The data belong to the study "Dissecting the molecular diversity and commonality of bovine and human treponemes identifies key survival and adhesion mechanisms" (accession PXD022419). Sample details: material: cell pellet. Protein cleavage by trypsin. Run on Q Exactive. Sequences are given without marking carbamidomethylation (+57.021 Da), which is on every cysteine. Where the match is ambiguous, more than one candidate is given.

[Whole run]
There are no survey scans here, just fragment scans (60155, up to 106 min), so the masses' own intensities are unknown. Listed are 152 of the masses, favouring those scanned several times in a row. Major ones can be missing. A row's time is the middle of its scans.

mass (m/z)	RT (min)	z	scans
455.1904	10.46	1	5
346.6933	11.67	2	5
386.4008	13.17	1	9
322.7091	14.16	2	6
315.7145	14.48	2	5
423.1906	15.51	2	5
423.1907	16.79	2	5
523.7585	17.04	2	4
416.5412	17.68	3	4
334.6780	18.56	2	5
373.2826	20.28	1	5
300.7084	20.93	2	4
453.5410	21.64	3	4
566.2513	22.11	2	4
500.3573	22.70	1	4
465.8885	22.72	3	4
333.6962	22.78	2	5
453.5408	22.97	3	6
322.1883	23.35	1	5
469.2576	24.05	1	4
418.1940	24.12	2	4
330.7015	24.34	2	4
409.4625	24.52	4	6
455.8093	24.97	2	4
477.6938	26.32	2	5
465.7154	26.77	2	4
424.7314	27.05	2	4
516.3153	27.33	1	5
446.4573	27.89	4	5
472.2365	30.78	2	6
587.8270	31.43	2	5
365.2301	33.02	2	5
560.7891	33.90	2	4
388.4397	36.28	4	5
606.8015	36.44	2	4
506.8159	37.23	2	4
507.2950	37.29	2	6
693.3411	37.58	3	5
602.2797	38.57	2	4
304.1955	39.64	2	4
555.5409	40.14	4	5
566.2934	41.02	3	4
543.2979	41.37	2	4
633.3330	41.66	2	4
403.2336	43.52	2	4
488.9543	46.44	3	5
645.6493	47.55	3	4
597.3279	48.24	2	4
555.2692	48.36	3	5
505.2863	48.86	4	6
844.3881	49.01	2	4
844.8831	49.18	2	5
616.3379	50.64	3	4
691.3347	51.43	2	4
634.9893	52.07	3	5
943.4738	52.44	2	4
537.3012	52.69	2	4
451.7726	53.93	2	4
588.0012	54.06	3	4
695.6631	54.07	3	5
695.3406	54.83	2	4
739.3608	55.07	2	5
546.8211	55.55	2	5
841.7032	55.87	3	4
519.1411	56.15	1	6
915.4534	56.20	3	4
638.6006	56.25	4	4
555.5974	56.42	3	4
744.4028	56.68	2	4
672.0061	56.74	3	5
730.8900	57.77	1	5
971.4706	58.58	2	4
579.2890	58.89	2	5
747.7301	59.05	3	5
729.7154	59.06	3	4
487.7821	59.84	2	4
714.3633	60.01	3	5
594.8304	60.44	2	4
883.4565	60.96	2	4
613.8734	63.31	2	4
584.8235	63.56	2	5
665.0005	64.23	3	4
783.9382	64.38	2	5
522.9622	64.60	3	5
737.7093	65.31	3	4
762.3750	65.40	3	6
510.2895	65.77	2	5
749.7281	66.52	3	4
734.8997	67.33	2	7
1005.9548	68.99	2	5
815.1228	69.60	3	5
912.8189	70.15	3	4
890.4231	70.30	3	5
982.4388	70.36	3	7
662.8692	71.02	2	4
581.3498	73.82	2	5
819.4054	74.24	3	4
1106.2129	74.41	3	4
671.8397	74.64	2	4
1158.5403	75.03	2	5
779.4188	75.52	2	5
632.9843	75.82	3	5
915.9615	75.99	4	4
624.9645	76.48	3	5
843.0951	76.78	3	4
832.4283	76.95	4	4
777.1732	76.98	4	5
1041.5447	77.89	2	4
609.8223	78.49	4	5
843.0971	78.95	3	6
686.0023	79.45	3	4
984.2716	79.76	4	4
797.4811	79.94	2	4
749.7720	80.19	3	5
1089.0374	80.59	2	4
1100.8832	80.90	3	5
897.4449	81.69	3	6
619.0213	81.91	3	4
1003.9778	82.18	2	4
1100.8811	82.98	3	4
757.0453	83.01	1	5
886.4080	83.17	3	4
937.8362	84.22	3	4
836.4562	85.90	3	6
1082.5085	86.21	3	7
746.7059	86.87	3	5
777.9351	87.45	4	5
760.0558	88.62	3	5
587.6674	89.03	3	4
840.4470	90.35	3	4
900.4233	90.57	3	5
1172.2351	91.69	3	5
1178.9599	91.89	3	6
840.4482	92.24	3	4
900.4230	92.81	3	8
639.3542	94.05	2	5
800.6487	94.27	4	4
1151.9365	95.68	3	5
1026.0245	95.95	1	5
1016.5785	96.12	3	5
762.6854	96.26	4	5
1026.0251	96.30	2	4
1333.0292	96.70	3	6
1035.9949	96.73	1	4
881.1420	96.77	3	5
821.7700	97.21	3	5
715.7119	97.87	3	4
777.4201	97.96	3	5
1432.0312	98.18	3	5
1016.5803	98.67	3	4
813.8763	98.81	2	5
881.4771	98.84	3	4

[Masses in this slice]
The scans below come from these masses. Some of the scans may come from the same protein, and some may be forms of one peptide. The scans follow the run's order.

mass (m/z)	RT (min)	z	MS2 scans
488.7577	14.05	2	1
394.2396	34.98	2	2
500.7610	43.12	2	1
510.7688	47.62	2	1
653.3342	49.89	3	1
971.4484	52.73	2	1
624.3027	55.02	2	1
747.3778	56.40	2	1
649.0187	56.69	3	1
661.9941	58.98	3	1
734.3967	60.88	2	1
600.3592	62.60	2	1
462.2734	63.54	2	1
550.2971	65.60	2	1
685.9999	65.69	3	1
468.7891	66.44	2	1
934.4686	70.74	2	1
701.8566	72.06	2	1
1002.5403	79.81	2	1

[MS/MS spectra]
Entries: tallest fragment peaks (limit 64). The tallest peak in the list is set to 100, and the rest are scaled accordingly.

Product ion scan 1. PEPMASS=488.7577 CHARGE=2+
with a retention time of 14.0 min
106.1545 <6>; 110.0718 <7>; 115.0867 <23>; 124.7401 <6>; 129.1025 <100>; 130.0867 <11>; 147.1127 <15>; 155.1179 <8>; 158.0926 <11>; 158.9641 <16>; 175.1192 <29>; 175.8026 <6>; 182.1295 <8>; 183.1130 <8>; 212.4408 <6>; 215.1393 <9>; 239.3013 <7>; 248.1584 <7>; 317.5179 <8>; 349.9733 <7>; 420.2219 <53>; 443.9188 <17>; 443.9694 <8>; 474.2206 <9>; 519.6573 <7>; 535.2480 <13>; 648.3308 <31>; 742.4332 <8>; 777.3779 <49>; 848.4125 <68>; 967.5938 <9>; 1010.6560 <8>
Interpreted peaks: {"175.1192": "y1 +R", "420.2219": "y4 +SSA", "535.2480": "y5 +D", "648.3308": "y6 +I", "777.3779": "y7 +E", "848.4125": "y8 +A", "158.0926": "y1-NH3", "182.1295": "b2-H2O", "183.1130": "b2-NH3"}
Rank 1: KAEIDSSAR
How sure: very strong, 99%
Next best: none

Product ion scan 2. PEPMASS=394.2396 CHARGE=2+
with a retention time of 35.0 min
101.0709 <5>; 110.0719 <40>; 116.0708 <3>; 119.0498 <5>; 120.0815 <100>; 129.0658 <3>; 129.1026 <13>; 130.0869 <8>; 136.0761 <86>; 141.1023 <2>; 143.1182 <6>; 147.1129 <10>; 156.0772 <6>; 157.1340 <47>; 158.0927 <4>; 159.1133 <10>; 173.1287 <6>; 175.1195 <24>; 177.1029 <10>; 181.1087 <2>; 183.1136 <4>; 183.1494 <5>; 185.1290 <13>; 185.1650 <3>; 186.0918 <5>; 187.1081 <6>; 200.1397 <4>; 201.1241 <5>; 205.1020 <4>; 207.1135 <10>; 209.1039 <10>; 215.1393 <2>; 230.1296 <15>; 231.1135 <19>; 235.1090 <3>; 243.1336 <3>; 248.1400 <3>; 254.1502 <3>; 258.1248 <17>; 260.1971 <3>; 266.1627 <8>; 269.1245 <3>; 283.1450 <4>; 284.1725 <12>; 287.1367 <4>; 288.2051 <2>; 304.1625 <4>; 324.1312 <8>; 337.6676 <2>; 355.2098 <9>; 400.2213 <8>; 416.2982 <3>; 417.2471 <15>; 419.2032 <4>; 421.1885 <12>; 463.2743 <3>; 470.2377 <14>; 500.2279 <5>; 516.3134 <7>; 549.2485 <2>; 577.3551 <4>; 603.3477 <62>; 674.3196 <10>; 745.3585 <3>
Interpreted peaks: {"175.1195": "y1 +R", "304.1625": "y2 +E", "417.2471": "y3 +L", "516.3134": "y4 +V", "603.3477": "y5 +S", "185.1290": "b2 +AL", "158.0927": "y1-NH3", "287.1367": "y2-NH3", "400.2213": "y3-NH3", "254.1502": "b3-H2O", "157.1340": "a2"}
Rank 1: ALSVLER
How sure: very strong, 98%
Next best: none

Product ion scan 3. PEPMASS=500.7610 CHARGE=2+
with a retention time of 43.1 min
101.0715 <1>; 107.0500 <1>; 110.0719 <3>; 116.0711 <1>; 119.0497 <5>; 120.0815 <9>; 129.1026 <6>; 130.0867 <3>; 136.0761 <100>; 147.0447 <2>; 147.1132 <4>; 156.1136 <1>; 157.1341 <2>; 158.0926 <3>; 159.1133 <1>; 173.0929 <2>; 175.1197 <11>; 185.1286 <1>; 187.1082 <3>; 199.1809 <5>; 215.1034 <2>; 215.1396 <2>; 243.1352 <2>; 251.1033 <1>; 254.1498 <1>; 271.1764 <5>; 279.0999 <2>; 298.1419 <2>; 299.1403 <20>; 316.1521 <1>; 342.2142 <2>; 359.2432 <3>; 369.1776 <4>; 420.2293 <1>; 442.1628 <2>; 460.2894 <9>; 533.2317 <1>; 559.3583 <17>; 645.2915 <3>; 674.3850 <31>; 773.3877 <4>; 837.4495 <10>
Interpreted peaks: {"175.1197": "y1 +R", "359.2432": "y3 +AL", "460.2894": "y4 +T", "559.3583": "y5 +V", "674.3850": "y6 +D", "837.4495": "y7 +Y", "442.1628": "b3 +YYD", "158.0926": "y1-NH3", "271.1764": "y2-NH3", "342.2142": "y3-NH3", "299.1403": "a2", "157.1341": "internal AL-CO", "173.0929": "internal TA", "185.1286": "internal AL", "187.1082": "internal DV-CO", "215.1034": "internal DV", "251.1033": "internal YD-CO", "279.0999": "internal YD", "298.1419": "internal DVT-H2O", "316.1521": "internal DVT", "136.0761": "Y immonium"}
Rank 1: YYDVTALR
How sure: very strong, 99%
Next best: none

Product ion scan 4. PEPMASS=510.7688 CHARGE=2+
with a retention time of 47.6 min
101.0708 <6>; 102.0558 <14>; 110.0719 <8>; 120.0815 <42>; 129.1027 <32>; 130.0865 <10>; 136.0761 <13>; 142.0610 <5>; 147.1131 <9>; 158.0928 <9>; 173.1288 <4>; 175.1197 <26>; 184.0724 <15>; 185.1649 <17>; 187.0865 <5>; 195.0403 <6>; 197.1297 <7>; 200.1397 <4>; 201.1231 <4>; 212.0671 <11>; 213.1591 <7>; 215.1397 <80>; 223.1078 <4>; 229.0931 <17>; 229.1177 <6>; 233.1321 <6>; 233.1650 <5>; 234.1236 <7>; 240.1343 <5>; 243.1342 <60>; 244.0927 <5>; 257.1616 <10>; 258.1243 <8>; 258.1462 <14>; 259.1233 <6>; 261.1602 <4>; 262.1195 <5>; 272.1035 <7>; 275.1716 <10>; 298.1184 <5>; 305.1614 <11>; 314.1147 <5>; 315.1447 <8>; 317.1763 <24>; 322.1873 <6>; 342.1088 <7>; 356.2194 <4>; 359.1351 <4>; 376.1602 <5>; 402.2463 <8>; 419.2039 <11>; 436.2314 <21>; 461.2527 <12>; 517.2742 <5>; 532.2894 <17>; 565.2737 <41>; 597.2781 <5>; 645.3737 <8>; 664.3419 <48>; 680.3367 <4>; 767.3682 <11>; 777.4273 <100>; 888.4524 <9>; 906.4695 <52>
Interpreted peaks: {"147.1131": "y1 +K", "275.1716": "y2 +Q", "461.2527": "y3 +W", "532.2894": "y4 +A", "645.3737": "y5 +L", "229.0931": "b2 +NN", "376.1602": "b3 +F", "129.1027": "y1-H2O", "130.0865": "y1-NH3", "257.1616": "y2-H2O", "258.1462": "y2-NH3", "212.0671": "b2-NH3", "359.1351": "b3-NH3", "101.0708": "Q immonium", "120.0815": "F immonium"}
Rank 1: NNFLAWQK
How sure: very strong, 99%
Next best: none
Probably co-isolated: IELVENFR (2+, m/z 510.28): y1 175.1197, b2 243.1342, y2 322.1873, b3 356.2194, y3 436.2314, y4 565.2737, y5 664.3419, y6 777.4273, y7 906.4695

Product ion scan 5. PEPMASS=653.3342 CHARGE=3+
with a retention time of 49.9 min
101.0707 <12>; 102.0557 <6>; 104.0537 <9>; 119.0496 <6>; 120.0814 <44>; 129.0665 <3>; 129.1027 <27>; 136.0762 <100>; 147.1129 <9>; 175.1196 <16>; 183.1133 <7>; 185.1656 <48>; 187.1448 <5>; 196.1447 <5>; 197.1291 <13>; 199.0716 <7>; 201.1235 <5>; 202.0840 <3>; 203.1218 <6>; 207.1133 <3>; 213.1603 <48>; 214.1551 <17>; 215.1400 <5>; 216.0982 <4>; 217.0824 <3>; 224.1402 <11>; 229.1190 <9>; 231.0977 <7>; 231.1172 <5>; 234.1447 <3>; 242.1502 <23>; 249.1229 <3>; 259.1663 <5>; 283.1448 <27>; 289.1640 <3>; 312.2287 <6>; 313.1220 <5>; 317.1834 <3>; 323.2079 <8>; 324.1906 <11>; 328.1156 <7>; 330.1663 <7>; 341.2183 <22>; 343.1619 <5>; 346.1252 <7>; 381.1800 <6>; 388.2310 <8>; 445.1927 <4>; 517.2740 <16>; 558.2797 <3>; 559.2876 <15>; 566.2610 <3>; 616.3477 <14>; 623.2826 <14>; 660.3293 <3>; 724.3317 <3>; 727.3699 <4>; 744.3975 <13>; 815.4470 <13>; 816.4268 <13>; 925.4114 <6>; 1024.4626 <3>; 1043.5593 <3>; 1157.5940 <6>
Interpreted peaks: {"175.1196": "y1 +R", "289.1640": "y2 +N", "388.2310": "y3 +V", "517.2740": "y4 +E", "616.3477": "y5 +V", "744.3975": "y6 +Q", "815.4470": "y7 +A", "1157.5940": "y10 +DNL", "727.3699": "y6-NH3", "283.1448": "a2", "343.1619": "internal DNL", "101.0707": "Q immonium", "102.0557": "E immonium", "120.0814": "F immonium", "136.0762": "Y immonium"}
Rank 1: YFQSFKDNLAQVEVNR
How sure: very strong, 99%
Next best: none
Probably co-isolated: VLVLDTEVYSNTGGQM(ox)SK (3+, m/z 652.99): y1 147.1129, b2 213.1603, y2 234.1447, b3 312.2287, y3 381.1800, y5 566.2610, y6 623.2826, y7 724.3317, y9 925.4114

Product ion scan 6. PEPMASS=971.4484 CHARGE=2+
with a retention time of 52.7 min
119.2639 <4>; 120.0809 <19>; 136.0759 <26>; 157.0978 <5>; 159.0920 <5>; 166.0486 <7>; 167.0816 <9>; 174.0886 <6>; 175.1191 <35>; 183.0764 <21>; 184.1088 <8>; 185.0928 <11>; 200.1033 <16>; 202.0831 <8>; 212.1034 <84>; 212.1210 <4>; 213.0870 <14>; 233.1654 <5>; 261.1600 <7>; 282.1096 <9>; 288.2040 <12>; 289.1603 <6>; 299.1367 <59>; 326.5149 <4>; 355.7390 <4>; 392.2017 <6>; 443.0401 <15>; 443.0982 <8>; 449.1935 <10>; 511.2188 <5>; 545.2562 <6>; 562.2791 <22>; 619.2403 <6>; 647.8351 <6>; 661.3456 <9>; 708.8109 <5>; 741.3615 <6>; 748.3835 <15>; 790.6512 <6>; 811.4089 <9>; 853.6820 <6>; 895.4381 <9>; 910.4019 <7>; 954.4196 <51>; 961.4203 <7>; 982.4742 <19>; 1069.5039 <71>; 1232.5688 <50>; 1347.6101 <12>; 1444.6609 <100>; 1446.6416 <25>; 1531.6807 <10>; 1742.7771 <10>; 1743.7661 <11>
Interpreted peaks: {"175.1191": "y1 +R", "289.1603": "y2 +N", "449.1935": "y3 +C", "562.2791": "y4 +L", "661.3456": "y5 +V", "748.3835": "y6 +S", "895.4381": "y7 +F", "982.4742": "y8 +S", "1069.5039": "y9 +S", "1232.5688": "y10 +Y", "1347.6101": "y11 +D", "1444.6609": "y12 +P", "1531.6807": "y13 +S", "1742.7771": "y15 +PN", "200.1033": "b2 +AQ", "545.2562": "y4-NH3", "183.0764": "b2-NH3", "157.0978": "internal SP-CO", "167.0816": "internal SP-H2O", "174.0886": "internal NS-CO", "184.1088": "internal PN-CO", "185.0928": "internal SP", "202.0831": "internal NS", "212.1034": "internal PN", "213.0870": "internal PD", "299.1367": "internal PNS", "511.2188": "internal PNSPD", "120.0809": "F immonium", "136.0759": "Y immonium", "1743.7661": "y15 isotope"}
Rank 1: AQPNSPDYSSFSVLCNR
How sure: very strong, 99%
Next best: none

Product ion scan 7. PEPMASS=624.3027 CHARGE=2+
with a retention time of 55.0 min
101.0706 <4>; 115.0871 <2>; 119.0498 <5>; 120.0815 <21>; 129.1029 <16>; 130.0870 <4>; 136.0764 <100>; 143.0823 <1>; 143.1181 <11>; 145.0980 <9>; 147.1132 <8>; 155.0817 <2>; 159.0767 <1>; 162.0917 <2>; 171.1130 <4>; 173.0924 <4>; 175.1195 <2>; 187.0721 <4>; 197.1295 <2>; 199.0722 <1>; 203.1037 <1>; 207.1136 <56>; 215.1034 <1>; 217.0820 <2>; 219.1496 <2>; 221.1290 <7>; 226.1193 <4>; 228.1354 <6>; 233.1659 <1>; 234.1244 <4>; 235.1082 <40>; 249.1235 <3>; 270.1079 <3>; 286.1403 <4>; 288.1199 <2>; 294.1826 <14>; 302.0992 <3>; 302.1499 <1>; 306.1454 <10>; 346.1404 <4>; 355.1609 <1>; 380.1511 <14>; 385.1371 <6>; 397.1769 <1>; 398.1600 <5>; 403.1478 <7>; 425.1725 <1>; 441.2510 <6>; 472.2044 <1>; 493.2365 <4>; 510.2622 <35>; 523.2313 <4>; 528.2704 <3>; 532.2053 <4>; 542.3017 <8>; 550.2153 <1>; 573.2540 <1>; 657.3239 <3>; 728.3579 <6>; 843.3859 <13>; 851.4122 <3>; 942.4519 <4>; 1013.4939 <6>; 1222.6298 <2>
Interpreted peaks: {"147.1132": "y1 +K", "294.1826": "y2 +F", "441.2510": "y3 +F", "542.3017": "y4 +T", "657.3239": "y5 +D", "728.3579": "y6 +A", "843.3859": "y7 +D", "942.4519": "y8 +V", "1013.4939": "y9 +A", "235.1082": "b2 +YA", "306.1454": "b3 +A", "129.1029": "y1-H2O", "130.0870": "y1-NH3", "207.1136": "a2", "115.0871": "internal AA-CO", "143.0823": "internal AA", "143.1181": "internal AV-CO", "159.0767": "internal DA-CO", "171.1130": "internal AV", "187.0721": "internal DA", "199.0722": "internal DT-H2O", "215.1034": "internal VD", "217.0820": "internal DT", "221.1290": "internal TF-CO", "249.1235": "internal TF", "270.1079": "internal ADT-H2O", "286.1403": "internal AVD", "288.1199": "internal ADT", "302.0992": "internal DAD", "403.1478": "internal DADT", "120.0815": "F immonium", "136.0764": "Y immonium"}
Rank 1: YAAVDADTFFK
How sure: very strong, 99%
Next best: none

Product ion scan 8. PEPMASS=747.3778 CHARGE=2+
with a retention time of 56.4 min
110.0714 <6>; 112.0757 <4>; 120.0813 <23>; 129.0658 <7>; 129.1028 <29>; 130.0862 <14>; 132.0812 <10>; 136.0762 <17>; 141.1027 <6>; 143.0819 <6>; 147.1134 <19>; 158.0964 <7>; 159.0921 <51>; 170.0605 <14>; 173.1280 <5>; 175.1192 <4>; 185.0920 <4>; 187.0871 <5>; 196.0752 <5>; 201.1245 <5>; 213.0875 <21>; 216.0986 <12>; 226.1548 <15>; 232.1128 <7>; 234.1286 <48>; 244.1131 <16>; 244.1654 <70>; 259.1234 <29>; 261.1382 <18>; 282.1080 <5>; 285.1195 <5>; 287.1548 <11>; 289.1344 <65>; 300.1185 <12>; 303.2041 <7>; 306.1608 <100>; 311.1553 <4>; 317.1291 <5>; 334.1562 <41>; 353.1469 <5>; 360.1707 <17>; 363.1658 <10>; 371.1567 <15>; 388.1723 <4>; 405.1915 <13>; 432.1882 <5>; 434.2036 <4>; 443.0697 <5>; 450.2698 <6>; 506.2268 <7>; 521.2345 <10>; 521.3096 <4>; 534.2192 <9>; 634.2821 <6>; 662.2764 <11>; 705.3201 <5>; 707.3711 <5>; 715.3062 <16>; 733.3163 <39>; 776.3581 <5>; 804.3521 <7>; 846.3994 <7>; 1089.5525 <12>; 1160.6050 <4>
Interpreted peaks: {"147.1134": "y1 +K", "244.1654": "y2 +P", "1089.5525": "y11", "1160.6050": "y12 +A", "334.1562": "b2 +WF", "405.1915": "b3 +A", "129.1028": "y1-H2O", "130.0862": "y1-NH3", "226.1548": "y2-H2O", "306.1608": "a2", "282.1080": "internal PDS-H2O", "300.1185": "internal PDS", "363.1658": "internal AYGA", "371.1567": "internal APDS", "534.2192": "internal PDSAY", "120.0813": "F immonium", "136.0762": "Y immonium", "159.0921": "W immonium"}
Rank 1: WFAPDSAYGAAIPK
How sure: strong, 90%
Next best: none

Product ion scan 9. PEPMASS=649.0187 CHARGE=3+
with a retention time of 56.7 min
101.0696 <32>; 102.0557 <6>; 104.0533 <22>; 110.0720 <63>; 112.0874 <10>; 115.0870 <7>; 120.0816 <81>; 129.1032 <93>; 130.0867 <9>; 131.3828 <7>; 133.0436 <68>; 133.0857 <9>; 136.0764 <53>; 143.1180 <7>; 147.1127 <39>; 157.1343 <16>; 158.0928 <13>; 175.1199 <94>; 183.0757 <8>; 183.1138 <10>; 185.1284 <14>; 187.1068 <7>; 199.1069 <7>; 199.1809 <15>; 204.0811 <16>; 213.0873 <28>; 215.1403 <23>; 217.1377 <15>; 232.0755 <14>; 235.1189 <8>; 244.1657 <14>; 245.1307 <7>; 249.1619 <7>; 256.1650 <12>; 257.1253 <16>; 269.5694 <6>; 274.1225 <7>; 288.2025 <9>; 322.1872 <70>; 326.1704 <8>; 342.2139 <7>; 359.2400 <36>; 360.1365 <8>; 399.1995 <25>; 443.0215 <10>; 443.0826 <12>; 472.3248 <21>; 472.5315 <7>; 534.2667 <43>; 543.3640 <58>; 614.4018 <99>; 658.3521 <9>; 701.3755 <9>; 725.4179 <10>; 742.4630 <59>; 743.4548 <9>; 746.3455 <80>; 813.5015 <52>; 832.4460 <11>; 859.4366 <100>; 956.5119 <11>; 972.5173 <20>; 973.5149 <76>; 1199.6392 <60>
Interpreted peaks: {"175.1199": "y1 +R", "288.2025": "y2 +L", "359.2400": "y3 +A", "472.3248": "y4 +I", "543.3640": "y5 +A", "614.4018": "y6 +A", "742.4630": "y7 +Q", "813.5015": "y8 +A", "973.5149": "y9 +C", "185.1284": "b2 +IA", "322.1872": "b3 +H", "534.2667": "b5 +PD", "746.3455": "b7 +PD", "859.4366": "b8 +L", "972.5173": "b9 +L", "158.0928": "y1-NH3", "342.2139": "y3-NH3", "725.4179": "y7-NH3", "956.5119": "y9-NH3", "157.1343": "a2", "204.0811": "internal CA-CO", "213.0873": "internal PD", "232.0755": "internal CA", "235.1189": "internal HP", "256.1650": "internal AAI", "274.1225": "internal LC", "326.1704": "internal PDL", "360.1365": "internal CAQ", "101.0696": "Q immonium", "110.0720": "H immonium", "112.0874": "R-NH3 immonium", "133.0436": "C(cam) immonium"}
Rank 1: IAHPDPDLLCAQAAIALR
How sure: very strong, 99%
Next best: none

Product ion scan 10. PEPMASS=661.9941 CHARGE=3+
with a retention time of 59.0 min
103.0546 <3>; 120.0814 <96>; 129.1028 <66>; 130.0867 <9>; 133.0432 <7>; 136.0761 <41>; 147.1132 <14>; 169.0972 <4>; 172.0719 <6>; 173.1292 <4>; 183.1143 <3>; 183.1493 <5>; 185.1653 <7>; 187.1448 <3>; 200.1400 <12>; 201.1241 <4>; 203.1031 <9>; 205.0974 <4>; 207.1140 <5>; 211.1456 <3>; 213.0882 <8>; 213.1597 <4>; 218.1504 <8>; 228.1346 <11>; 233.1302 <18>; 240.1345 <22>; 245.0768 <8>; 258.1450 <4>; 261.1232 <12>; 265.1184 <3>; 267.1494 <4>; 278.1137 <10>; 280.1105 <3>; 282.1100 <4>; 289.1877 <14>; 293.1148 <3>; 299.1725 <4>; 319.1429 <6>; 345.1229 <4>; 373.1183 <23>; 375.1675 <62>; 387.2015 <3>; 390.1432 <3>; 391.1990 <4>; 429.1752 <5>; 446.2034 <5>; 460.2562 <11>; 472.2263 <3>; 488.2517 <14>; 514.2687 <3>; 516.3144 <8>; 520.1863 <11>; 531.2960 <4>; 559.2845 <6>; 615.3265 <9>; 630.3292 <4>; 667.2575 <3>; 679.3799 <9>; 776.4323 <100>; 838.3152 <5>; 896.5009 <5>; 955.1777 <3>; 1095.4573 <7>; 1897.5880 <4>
Interpreted peaks: {"147.1132": "y1 +K", "218.1504": "y2 +A", "289.1877": "y3 +A", "516.3144": "y5 +NI", "679.3799": "y6 +Y", "776.4323": "y7 +P", "258.1450": "b2 +EK", "1095.4573": "b9", "129.1028": "y1-H2O", "130.0867": "y1-NH3", "200.1400": "y2-H2O", "201.1241": "y2-NH3", "240.1345": "b2-H2O", "169.0972": "b3-H2O²⁺", "172.0719": "internal GN", "183.1493": "internal LP-CO", "205.0974": "internal FG", "211.1456": "internal LP", "213.0882": "internal PD", "228.1346": "internal NL", "233.1302": "internal PY-CO", "261.1232": "internal PY", "278.1137": "internal YN", "299.1725": "internal NIA", "319.1429": "internal FGN", "373.1183": "internal PDC", "375.1675": "internal PYN", "391.1990": "internal YNI", "488.2517": "internal NLPY", "520.1863": "internal PDCF", "559.2845": "internal PYNIA", "630.3292": "internal PYNIAA", "667.2575": "internal PDCFF", "120.0814": "F immonium", "133.0432": "C(cam) immonium", "136.0761": "Y immonium"}
Rank 1: EKPDCFFGNLPYNIAAK
How sure: very strong, 99%
Next best: none

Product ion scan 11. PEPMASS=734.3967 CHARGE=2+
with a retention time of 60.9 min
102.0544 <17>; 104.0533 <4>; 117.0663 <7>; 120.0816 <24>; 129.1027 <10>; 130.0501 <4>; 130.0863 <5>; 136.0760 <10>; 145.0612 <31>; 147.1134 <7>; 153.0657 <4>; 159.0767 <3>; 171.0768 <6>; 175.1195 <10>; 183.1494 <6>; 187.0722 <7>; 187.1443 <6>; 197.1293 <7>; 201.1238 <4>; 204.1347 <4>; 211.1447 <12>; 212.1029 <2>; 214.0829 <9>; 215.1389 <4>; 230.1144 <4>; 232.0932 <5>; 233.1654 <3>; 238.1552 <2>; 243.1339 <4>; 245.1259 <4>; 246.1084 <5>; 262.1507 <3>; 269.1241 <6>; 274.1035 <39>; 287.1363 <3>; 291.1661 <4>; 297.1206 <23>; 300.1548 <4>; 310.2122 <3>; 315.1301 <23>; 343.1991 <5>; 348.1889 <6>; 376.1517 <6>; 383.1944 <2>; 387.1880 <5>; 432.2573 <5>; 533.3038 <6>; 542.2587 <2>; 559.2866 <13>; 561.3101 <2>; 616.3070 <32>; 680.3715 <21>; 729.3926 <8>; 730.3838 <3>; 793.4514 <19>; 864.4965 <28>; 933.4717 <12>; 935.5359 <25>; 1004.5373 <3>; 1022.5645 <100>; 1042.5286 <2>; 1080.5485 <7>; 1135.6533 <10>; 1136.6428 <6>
Interpreted peaks: {"175.1195": "y1 +R", "262.1507": "y2 +S", "432.2573": "y4 +GL", "533.3038": "y5 +T", "680.3715": "y6 +F", "793.4514": "y7 +L", "864.4965": "y8 +A", "935.5359": "y9 +A", "1022.5645": "y10 +S", "1135.6533": "y11 +I", "145.0612": "b2 +SG", "232.0932": "b3 +S", "245.1259": "y2-NH3", "214.0829": "b3-H2O", "315.1301": "b4-H2O", "117.0663": "a2", "159.0767": "internal SA", "187.1443": "internal TI-CO", "197.1293": "internal TI-H2O", "201.1238": "internal IS", "212.1029": "internal SAA-H2O", "215.1389": "internal TI", "230.1144": "internal SAA", "246.1084": "internal GST", "343.1991": "internal ISAA", "120.0816": "F immonium"}
Rank 1: SGSTISAALFTGLSR
How sure: very strong, 99%
Next best: none
Probably co-isolated: SGEIFGFLGPNGSGK (2+, m/z 733.87): y1 147.1134, y2 204.1347, b3 274.1035, y3 291.1661, y4 348.1889, b4 387.1880, y6 559.2866, y7 616.3070, y8 729.3926, y11 1080.5485

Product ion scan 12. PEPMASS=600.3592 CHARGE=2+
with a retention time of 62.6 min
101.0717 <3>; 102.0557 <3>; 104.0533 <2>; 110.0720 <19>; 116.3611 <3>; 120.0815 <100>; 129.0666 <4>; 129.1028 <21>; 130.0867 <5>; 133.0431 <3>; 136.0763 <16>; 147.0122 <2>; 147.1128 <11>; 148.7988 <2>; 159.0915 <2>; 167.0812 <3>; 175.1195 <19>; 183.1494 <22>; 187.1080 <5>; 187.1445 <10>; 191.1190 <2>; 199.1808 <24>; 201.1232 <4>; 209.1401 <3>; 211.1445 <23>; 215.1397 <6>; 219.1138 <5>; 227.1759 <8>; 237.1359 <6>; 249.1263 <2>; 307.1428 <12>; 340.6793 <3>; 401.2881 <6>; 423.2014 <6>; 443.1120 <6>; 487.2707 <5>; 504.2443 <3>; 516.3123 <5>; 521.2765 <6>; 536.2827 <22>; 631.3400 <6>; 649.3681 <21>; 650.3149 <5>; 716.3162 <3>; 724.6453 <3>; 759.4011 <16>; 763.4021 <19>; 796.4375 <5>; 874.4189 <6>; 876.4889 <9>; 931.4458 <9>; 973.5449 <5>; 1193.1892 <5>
Interpreted peaks: {"147.1128": "y1 +K", "307.1428": "y2 +C", "521.2765": "y4 +TL", "650.3149": "y5 +E", "763.4021": "y6 +I", "876.4889": "y7 +L", "973.5449": "y8 +P", "487.2707": "y8²⁺", "227.1759": "b2 +IL", "129.1028": "y1-H2O", "130.0867": "y1-NH3", "504.2443": "y4-NH3", "199.1808": "a2", "102.0557": "E immonium", "133.0431": "C(cam) immonium"}
Rank 1: ILPLIETLCK
How sure: very strong, 99%
Next best: none
Probably co-isolated: HVDALLFAGDGADDILR (3+, m/z 599.98): y1 175.1195, b2 237.1359, y3 401.2881, b4 423.2014, y4 516.3123, b5 536.2827, y5 631.3400, b6 649.3681, y7 759.4011, b7 796.4375, y9 931.4458

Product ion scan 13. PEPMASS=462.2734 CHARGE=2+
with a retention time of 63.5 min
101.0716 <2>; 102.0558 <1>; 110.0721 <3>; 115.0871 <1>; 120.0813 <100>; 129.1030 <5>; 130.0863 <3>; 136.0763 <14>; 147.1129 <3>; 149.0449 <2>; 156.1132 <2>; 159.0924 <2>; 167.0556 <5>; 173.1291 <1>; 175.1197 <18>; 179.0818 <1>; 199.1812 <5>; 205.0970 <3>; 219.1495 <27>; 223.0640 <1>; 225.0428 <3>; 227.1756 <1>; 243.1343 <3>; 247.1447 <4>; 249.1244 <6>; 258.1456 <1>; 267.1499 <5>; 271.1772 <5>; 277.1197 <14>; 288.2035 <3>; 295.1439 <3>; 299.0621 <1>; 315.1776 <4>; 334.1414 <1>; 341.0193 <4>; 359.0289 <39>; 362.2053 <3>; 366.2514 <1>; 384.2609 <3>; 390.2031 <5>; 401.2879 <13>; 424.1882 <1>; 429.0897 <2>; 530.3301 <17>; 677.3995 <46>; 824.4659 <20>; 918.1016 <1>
Interpreted peaks: {"175.1197": "y1 +R", "288.2035": "y2 +L", "401.2879": "y3 +L", "530.3301": "y4 +E", "677.3995": "y5 +F", "824.4659": "y6 +F", "247.1447": "b2 +VF", "271.1772": "y2-NH3", "384.2609": "y3-NH3", "219.1495": "a2", "199.1812": "internal LL-CO", "227.1756": "internal LL", "243.1343": "internal EL", "249.1244": "internal FE-CO", "267.1499": "internal FF-CO", "277.1197": "internal FE", "295.1439": "internal FF", "390.2031": "internal FEL", "424.1882": "internal FFE", "102.0558": "E immonium", "120.0813": "F immonium"}
Rank 1: VFFELLR
How sure: very strong, 99%
Next best: none

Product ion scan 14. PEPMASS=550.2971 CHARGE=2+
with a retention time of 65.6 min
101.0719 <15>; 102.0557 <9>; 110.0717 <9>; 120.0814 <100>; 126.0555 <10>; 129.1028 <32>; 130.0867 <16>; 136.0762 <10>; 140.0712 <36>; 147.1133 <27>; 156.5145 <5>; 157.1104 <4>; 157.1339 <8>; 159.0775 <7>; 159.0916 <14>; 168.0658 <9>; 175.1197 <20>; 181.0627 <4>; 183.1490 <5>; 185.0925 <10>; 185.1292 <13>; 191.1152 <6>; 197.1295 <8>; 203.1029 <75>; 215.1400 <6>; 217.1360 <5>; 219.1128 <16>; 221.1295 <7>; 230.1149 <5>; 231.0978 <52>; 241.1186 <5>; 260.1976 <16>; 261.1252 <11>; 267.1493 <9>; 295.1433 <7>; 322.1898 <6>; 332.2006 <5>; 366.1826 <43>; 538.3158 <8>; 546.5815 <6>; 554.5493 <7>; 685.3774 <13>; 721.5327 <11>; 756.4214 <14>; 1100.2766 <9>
Interpreted peaks: {"147.1133": "y1 +K", "260.1976": "y2 +I", "538.3158": "y4 +FM", "685.3774": "y5 +F", "756.4214": "y6 +A", "231.0978": "b2 +TE", "129.1028": "y1-H2O", "130.0867": "y1-NH3", "203.1029": "a2", "157.1339": "internal IA-CO", "185.1292": "internal IA", "219.1128": "internal AF", "267.1493": "internal FF-CO", "295.1433": "internal FF", "332.2006": "internal IAF", "366.1826": "internal AFF", "102.0557": "E immonium", "120.0814": "F immonium"}
Rank 1: TEIAFFMIK
How sure: very strong, 99%
Next best: none

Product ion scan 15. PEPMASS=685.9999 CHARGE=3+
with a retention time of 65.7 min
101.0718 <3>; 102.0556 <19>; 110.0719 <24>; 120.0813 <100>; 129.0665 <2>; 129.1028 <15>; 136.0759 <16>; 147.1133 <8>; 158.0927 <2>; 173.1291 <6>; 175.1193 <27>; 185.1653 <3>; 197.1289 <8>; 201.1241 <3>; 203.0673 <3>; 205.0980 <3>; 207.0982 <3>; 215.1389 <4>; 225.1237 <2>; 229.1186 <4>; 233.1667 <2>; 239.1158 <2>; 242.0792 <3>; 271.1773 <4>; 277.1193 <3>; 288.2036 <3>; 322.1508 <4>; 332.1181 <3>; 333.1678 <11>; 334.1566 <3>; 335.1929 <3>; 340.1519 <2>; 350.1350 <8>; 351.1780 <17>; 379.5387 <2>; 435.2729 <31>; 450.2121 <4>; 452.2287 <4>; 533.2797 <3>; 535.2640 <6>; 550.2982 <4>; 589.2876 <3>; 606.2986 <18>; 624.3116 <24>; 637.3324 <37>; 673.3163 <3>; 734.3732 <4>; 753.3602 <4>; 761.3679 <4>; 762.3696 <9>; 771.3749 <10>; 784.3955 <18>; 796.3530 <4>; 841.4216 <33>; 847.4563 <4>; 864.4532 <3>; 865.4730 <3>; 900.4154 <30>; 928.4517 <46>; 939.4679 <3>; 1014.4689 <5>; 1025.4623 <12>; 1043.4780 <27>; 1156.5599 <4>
Interpreted peaks: {"175.1193": "y1 +R", "288.2036": "y2 +L", "435.2729": "y3 +F", "550.2982": "y4 +D", "637.3324": "y5 +S", "784.3955": "y6 +F", "841.4216": "y7 +G", "928.4517": "y8 +S", "1043.4780": "y9 +D", "1156.5599": "y10 +I", "351.1780": "b3 +NVH", "452.2287": "b4 +T", "624.3116": "b6 +TA", "771.3749": "b7 +F", "900.4154": "b8 +E", "158.0927": "y1-NH3", "271.1773": "y2-NH3", "533.2797": "y4-NH3", "1025.4623": "y9-H2O", "333.1678": "b3-H2O", "334.1566": "b3-NH3", "535.2640": "b5-H2O", "606.2986": "b6-H2O", "753.3602": "b7-H2O", "201.1241": "internal ID-CO", "203.0673": "internal DS", "205.0980": "internal GF", "229.1186": "internal ID", "239.1158": "internal HT", "277.1193": "internal FE", "350.1350": "internal FSD", "102.0556": "E immonium", "110.0719": "H immonium", "120.0813": "F immonium"}
Rank 1: NVHTTAFEIDSGFSDFLR
How sure: very strong, 99%
Next best: none

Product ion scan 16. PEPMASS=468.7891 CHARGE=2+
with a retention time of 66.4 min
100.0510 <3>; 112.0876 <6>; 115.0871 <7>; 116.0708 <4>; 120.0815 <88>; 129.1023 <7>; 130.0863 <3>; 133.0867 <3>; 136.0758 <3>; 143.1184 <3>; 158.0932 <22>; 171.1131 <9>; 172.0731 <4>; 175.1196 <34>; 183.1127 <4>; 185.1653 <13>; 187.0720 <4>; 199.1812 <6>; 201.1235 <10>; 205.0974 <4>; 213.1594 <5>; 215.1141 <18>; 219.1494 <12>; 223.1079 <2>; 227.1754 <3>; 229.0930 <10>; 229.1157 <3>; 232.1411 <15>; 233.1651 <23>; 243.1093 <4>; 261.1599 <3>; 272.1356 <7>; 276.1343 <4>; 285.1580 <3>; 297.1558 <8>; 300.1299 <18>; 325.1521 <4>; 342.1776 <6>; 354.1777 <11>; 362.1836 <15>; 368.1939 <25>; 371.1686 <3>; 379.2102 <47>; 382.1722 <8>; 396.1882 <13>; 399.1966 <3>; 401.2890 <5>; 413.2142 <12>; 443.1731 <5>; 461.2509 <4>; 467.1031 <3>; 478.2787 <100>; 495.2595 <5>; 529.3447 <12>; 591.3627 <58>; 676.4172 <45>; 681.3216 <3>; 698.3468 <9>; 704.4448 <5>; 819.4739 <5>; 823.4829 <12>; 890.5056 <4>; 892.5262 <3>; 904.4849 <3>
Interpreted peaks: {"175.1196": "y1 +R", "401.2890": "y3 +LL", "529.3447": "y4 +Q", "676.4172": "y5 +F", "823.4829": "y6 +F", "261.1599": "b2 +LF", "158.0932": "y1-NH3", "233.1651": "a2", "112.0876": "R-NH3 immonium", "120.0815": "F immonium"}
Rank 1: LFFQLLR
How sure: very strong, 99%
Next best: none
Probably co-isolated: LGGNAVADIIVFGR (3+, m/z 467.93): b2 171.1131, y2 232.1411, b4 342.1776, y3 379.2102, b5 413.2142, y4 478.2787, y5 591.3627, b8 698.3468, y6 704.4448, y7 819.4739, y8 890.5056

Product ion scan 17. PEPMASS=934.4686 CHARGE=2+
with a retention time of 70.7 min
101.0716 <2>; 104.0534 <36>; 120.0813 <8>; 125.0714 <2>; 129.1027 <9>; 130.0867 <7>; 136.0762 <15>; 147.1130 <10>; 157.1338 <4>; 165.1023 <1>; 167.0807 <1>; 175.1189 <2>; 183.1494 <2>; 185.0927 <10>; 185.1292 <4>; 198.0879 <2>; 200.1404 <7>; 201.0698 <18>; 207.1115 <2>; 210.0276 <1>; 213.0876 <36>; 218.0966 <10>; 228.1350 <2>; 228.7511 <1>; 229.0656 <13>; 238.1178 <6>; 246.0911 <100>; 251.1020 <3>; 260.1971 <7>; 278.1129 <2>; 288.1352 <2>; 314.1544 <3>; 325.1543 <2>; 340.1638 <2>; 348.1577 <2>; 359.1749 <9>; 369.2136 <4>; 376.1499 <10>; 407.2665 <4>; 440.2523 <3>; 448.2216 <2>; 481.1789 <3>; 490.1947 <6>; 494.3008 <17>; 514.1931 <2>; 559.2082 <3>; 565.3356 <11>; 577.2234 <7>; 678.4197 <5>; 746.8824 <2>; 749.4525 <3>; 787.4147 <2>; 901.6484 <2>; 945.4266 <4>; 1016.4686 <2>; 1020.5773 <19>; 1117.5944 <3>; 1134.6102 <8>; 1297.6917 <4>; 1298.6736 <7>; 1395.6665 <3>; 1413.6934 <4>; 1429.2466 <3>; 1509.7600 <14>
Interpreted peaks: {"147.1130": "y1 +K", "260.1971": "y2 +L", "407.2665": "y3 +F", "494.3008": "y4 +S", "565.3356": "y5 +A", "678.4197": "y6 +L", "749.4525": "y7 +A", "1020.5773": "y10 +SPS", "1134.6102": "y11 +N", "1297.6917": "y12 +Y", "1509.7600": "y14 +PD", "246.0911": "b2 +MN", "359.1749": "b3 +L", "129.1027": "y1-H2O", "130.0867": "y1-NH3", "1117.5944": "y11-NH3", "229.0656": "b2-NH3", "218.0966": "a2", "157.1338": "internal AL-CO", "167.0807": "internal SP-H2O", "185.0927": "internal SP", "185.1292": "internal AL", "200.1404": "internal NL-CO", "213.0876": "internal PD", "228.1350": "internal NL", "278.1129": "internal YN", "369.2136": "internal PSAL", "376.1499": "internal PDY", "440.2523": "internal PSALA", "490.1947": "internal PDYN", "577.2234": "internal PDYNS", "104.0534": "M immonium", "120.0813": "F immonium", "136.0762": "Y immonium"}
Rank 1: MNLPDYNSPSALASFLK
How sure: very strong, 99%
Next best: none

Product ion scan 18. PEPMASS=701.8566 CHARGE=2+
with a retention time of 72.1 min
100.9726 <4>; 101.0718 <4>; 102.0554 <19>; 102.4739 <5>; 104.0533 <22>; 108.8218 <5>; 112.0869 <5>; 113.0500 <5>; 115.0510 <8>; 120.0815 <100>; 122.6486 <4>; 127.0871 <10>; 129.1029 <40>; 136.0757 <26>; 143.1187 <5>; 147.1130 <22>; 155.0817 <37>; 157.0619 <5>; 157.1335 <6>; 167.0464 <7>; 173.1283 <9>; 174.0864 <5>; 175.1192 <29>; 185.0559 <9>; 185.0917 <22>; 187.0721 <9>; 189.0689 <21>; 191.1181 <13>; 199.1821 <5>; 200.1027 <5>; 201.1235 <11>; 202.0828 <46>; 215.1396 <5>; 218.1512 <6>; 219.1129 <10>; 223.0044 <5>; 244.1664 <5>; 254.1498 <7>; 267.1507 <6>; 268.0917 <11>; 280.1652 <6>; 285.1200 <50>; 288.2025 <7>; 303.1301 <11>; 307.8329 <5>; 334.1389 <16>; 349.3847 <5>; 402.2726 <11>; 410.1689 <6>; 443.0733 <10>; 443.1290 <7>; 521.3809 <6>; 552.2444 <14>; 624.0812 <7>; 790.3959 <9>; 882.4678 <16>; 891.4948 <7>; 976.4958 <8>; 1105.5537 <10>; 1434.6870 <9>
Interpreted peaks: {"147.1130": "y1 +K", "218.1512": "y2 +A", "402.2726": "y4 +AL", "882.4678": "y8", "202.0828": "b2 +SN", "303.1301": "b3 +T", "129.1029": "y1-H2O", "201.1235": "y2-NH3", "185.0559": "b2-NH3", "285.1200": "b3-H2O", "174.0864": "a2", "334.1389": "internal FDA", "410.1689": "internal FFD", "120.0815": "F immonium"}
Rank 1: SNTAFAFFDALAK
How sure: strong, 90%
Next best: none

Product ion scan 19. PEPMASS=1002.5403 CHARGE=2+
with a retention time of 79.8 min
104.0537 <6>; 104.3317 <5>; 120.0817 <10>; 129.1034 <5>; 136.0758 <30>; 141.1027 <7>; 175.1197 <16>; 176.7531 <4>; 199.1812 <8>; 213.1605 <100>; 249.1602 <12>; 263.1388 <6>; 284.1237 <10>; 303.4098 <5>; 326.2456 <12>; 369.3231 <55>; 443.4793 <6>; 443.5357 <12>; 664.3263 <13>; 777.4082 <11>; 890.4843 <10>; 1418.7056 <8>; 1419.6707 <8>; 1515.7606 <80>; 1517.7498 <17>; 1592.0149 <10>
Interpreted peaks: {"175.1197": "y1 +R", "664.3263": "y5", "777.4082": "y6 +I", "890.4843": "y7 +L", "1418.7056": "y12", "1515.7606": "y13 +P", "213.1605": "b2 +VL", "326.2456": "b3 +I", "284.1237": "internal PAD", "104.0537": "M immonium", "136.0758": "Y immonium"}
Rank 1: VLIYPADDNLLIWTAMR
How sure: very strong, 99%
Next best: none

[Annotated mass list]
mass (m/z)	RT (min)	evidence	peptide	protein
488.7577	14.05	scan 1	KAEIDSSAR	rsmA
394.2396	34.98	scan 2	ALSVLER	Tetratricopeptide repeat protein (A0A0B7GUN1)
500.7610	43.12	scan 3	YYDVTALR	rsmA
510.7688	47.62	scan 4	NNFLAWQK	rsmA
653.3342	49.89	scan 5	YFQSFKDNLAQVEVNR	Tetratricopeptide repeat protein (A0A0B7GUN1)
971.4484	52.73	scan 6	AQPNSPDYSSFSVLCNR	rsmA
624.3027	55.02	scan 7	YAAVDADTFFK	rsmA
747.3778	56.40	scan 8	WFAPDSAYGAAIPK	Replication-associated recombination protein A (A0AAE6IWQ5)
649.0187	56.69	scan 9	IAHPDPDLLCAQAAIALR	Tetratricopeptide repeat protein (A0A0B7GUN1)
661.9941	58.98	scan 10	EKPDCFFGNLPYNIAAK	rsmA
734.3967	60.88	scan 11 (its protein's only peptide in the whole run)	SGSTISAALFTGLSR	uppP (rests on one peptide)
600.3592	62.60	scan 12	ILPLIETLCK	Replication-associated recombination protein A (A0AAE6IWQ5)
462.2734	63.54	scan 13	VFFELLR	Replication-associated recombination protein A (A0AAE6IWQ5)
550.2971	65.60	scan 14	TEIAFFMIK	Replication-associated recombination protein A (A0AAE6IWQ5)
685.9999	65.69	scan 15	NVHTTAFEIDSGFSDFLR	rsmA
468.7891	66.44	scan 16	LFFQLLR	rsmA
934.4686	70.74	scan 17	MNLPDYNSPSALASFLK	rsmA
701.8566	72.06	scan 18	SNTAFAFFDALAK	Replication-associated recombination protein A (A0AAE6IWQ5)
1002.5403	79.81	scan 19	VLIYPADDNLLIWTAMR	Replication-associated recombination protein A (A0AAE6IWQ5)

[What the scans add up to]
- Scans 1, 3, 4, 6, 7, 10, 15, 16 and 17: 9 peptides of Ribosomal RNA small subunit methyltransferase A (rsmA, A0A0B7GT92, Treponema phagedenis). These scans cover residues 1-17, 71-88, 115-131, 160-184, 218-224, 236-243 and 248-267 of its 287 residues.
- Scans 2, 5 and 9: 3 peptides of Tetratricopeptide repeat protein (TPHV1_10338, A0A0B7GUN1, Treponema phagedenis). These scans cover residues 2-8, 67-84 and 224-239 of its 367 residues.
- Scans 8, 12, 13, 14, 18 and 19: 6 peptides of Replication-associated recombination protein A (FUT82_16340, A0AAE6IWQ5, Treponema phagedenis). These scans cover residues 351-363, 492-508, 578-584, 682-695, 704-713 and 720-728 of its 732 residues.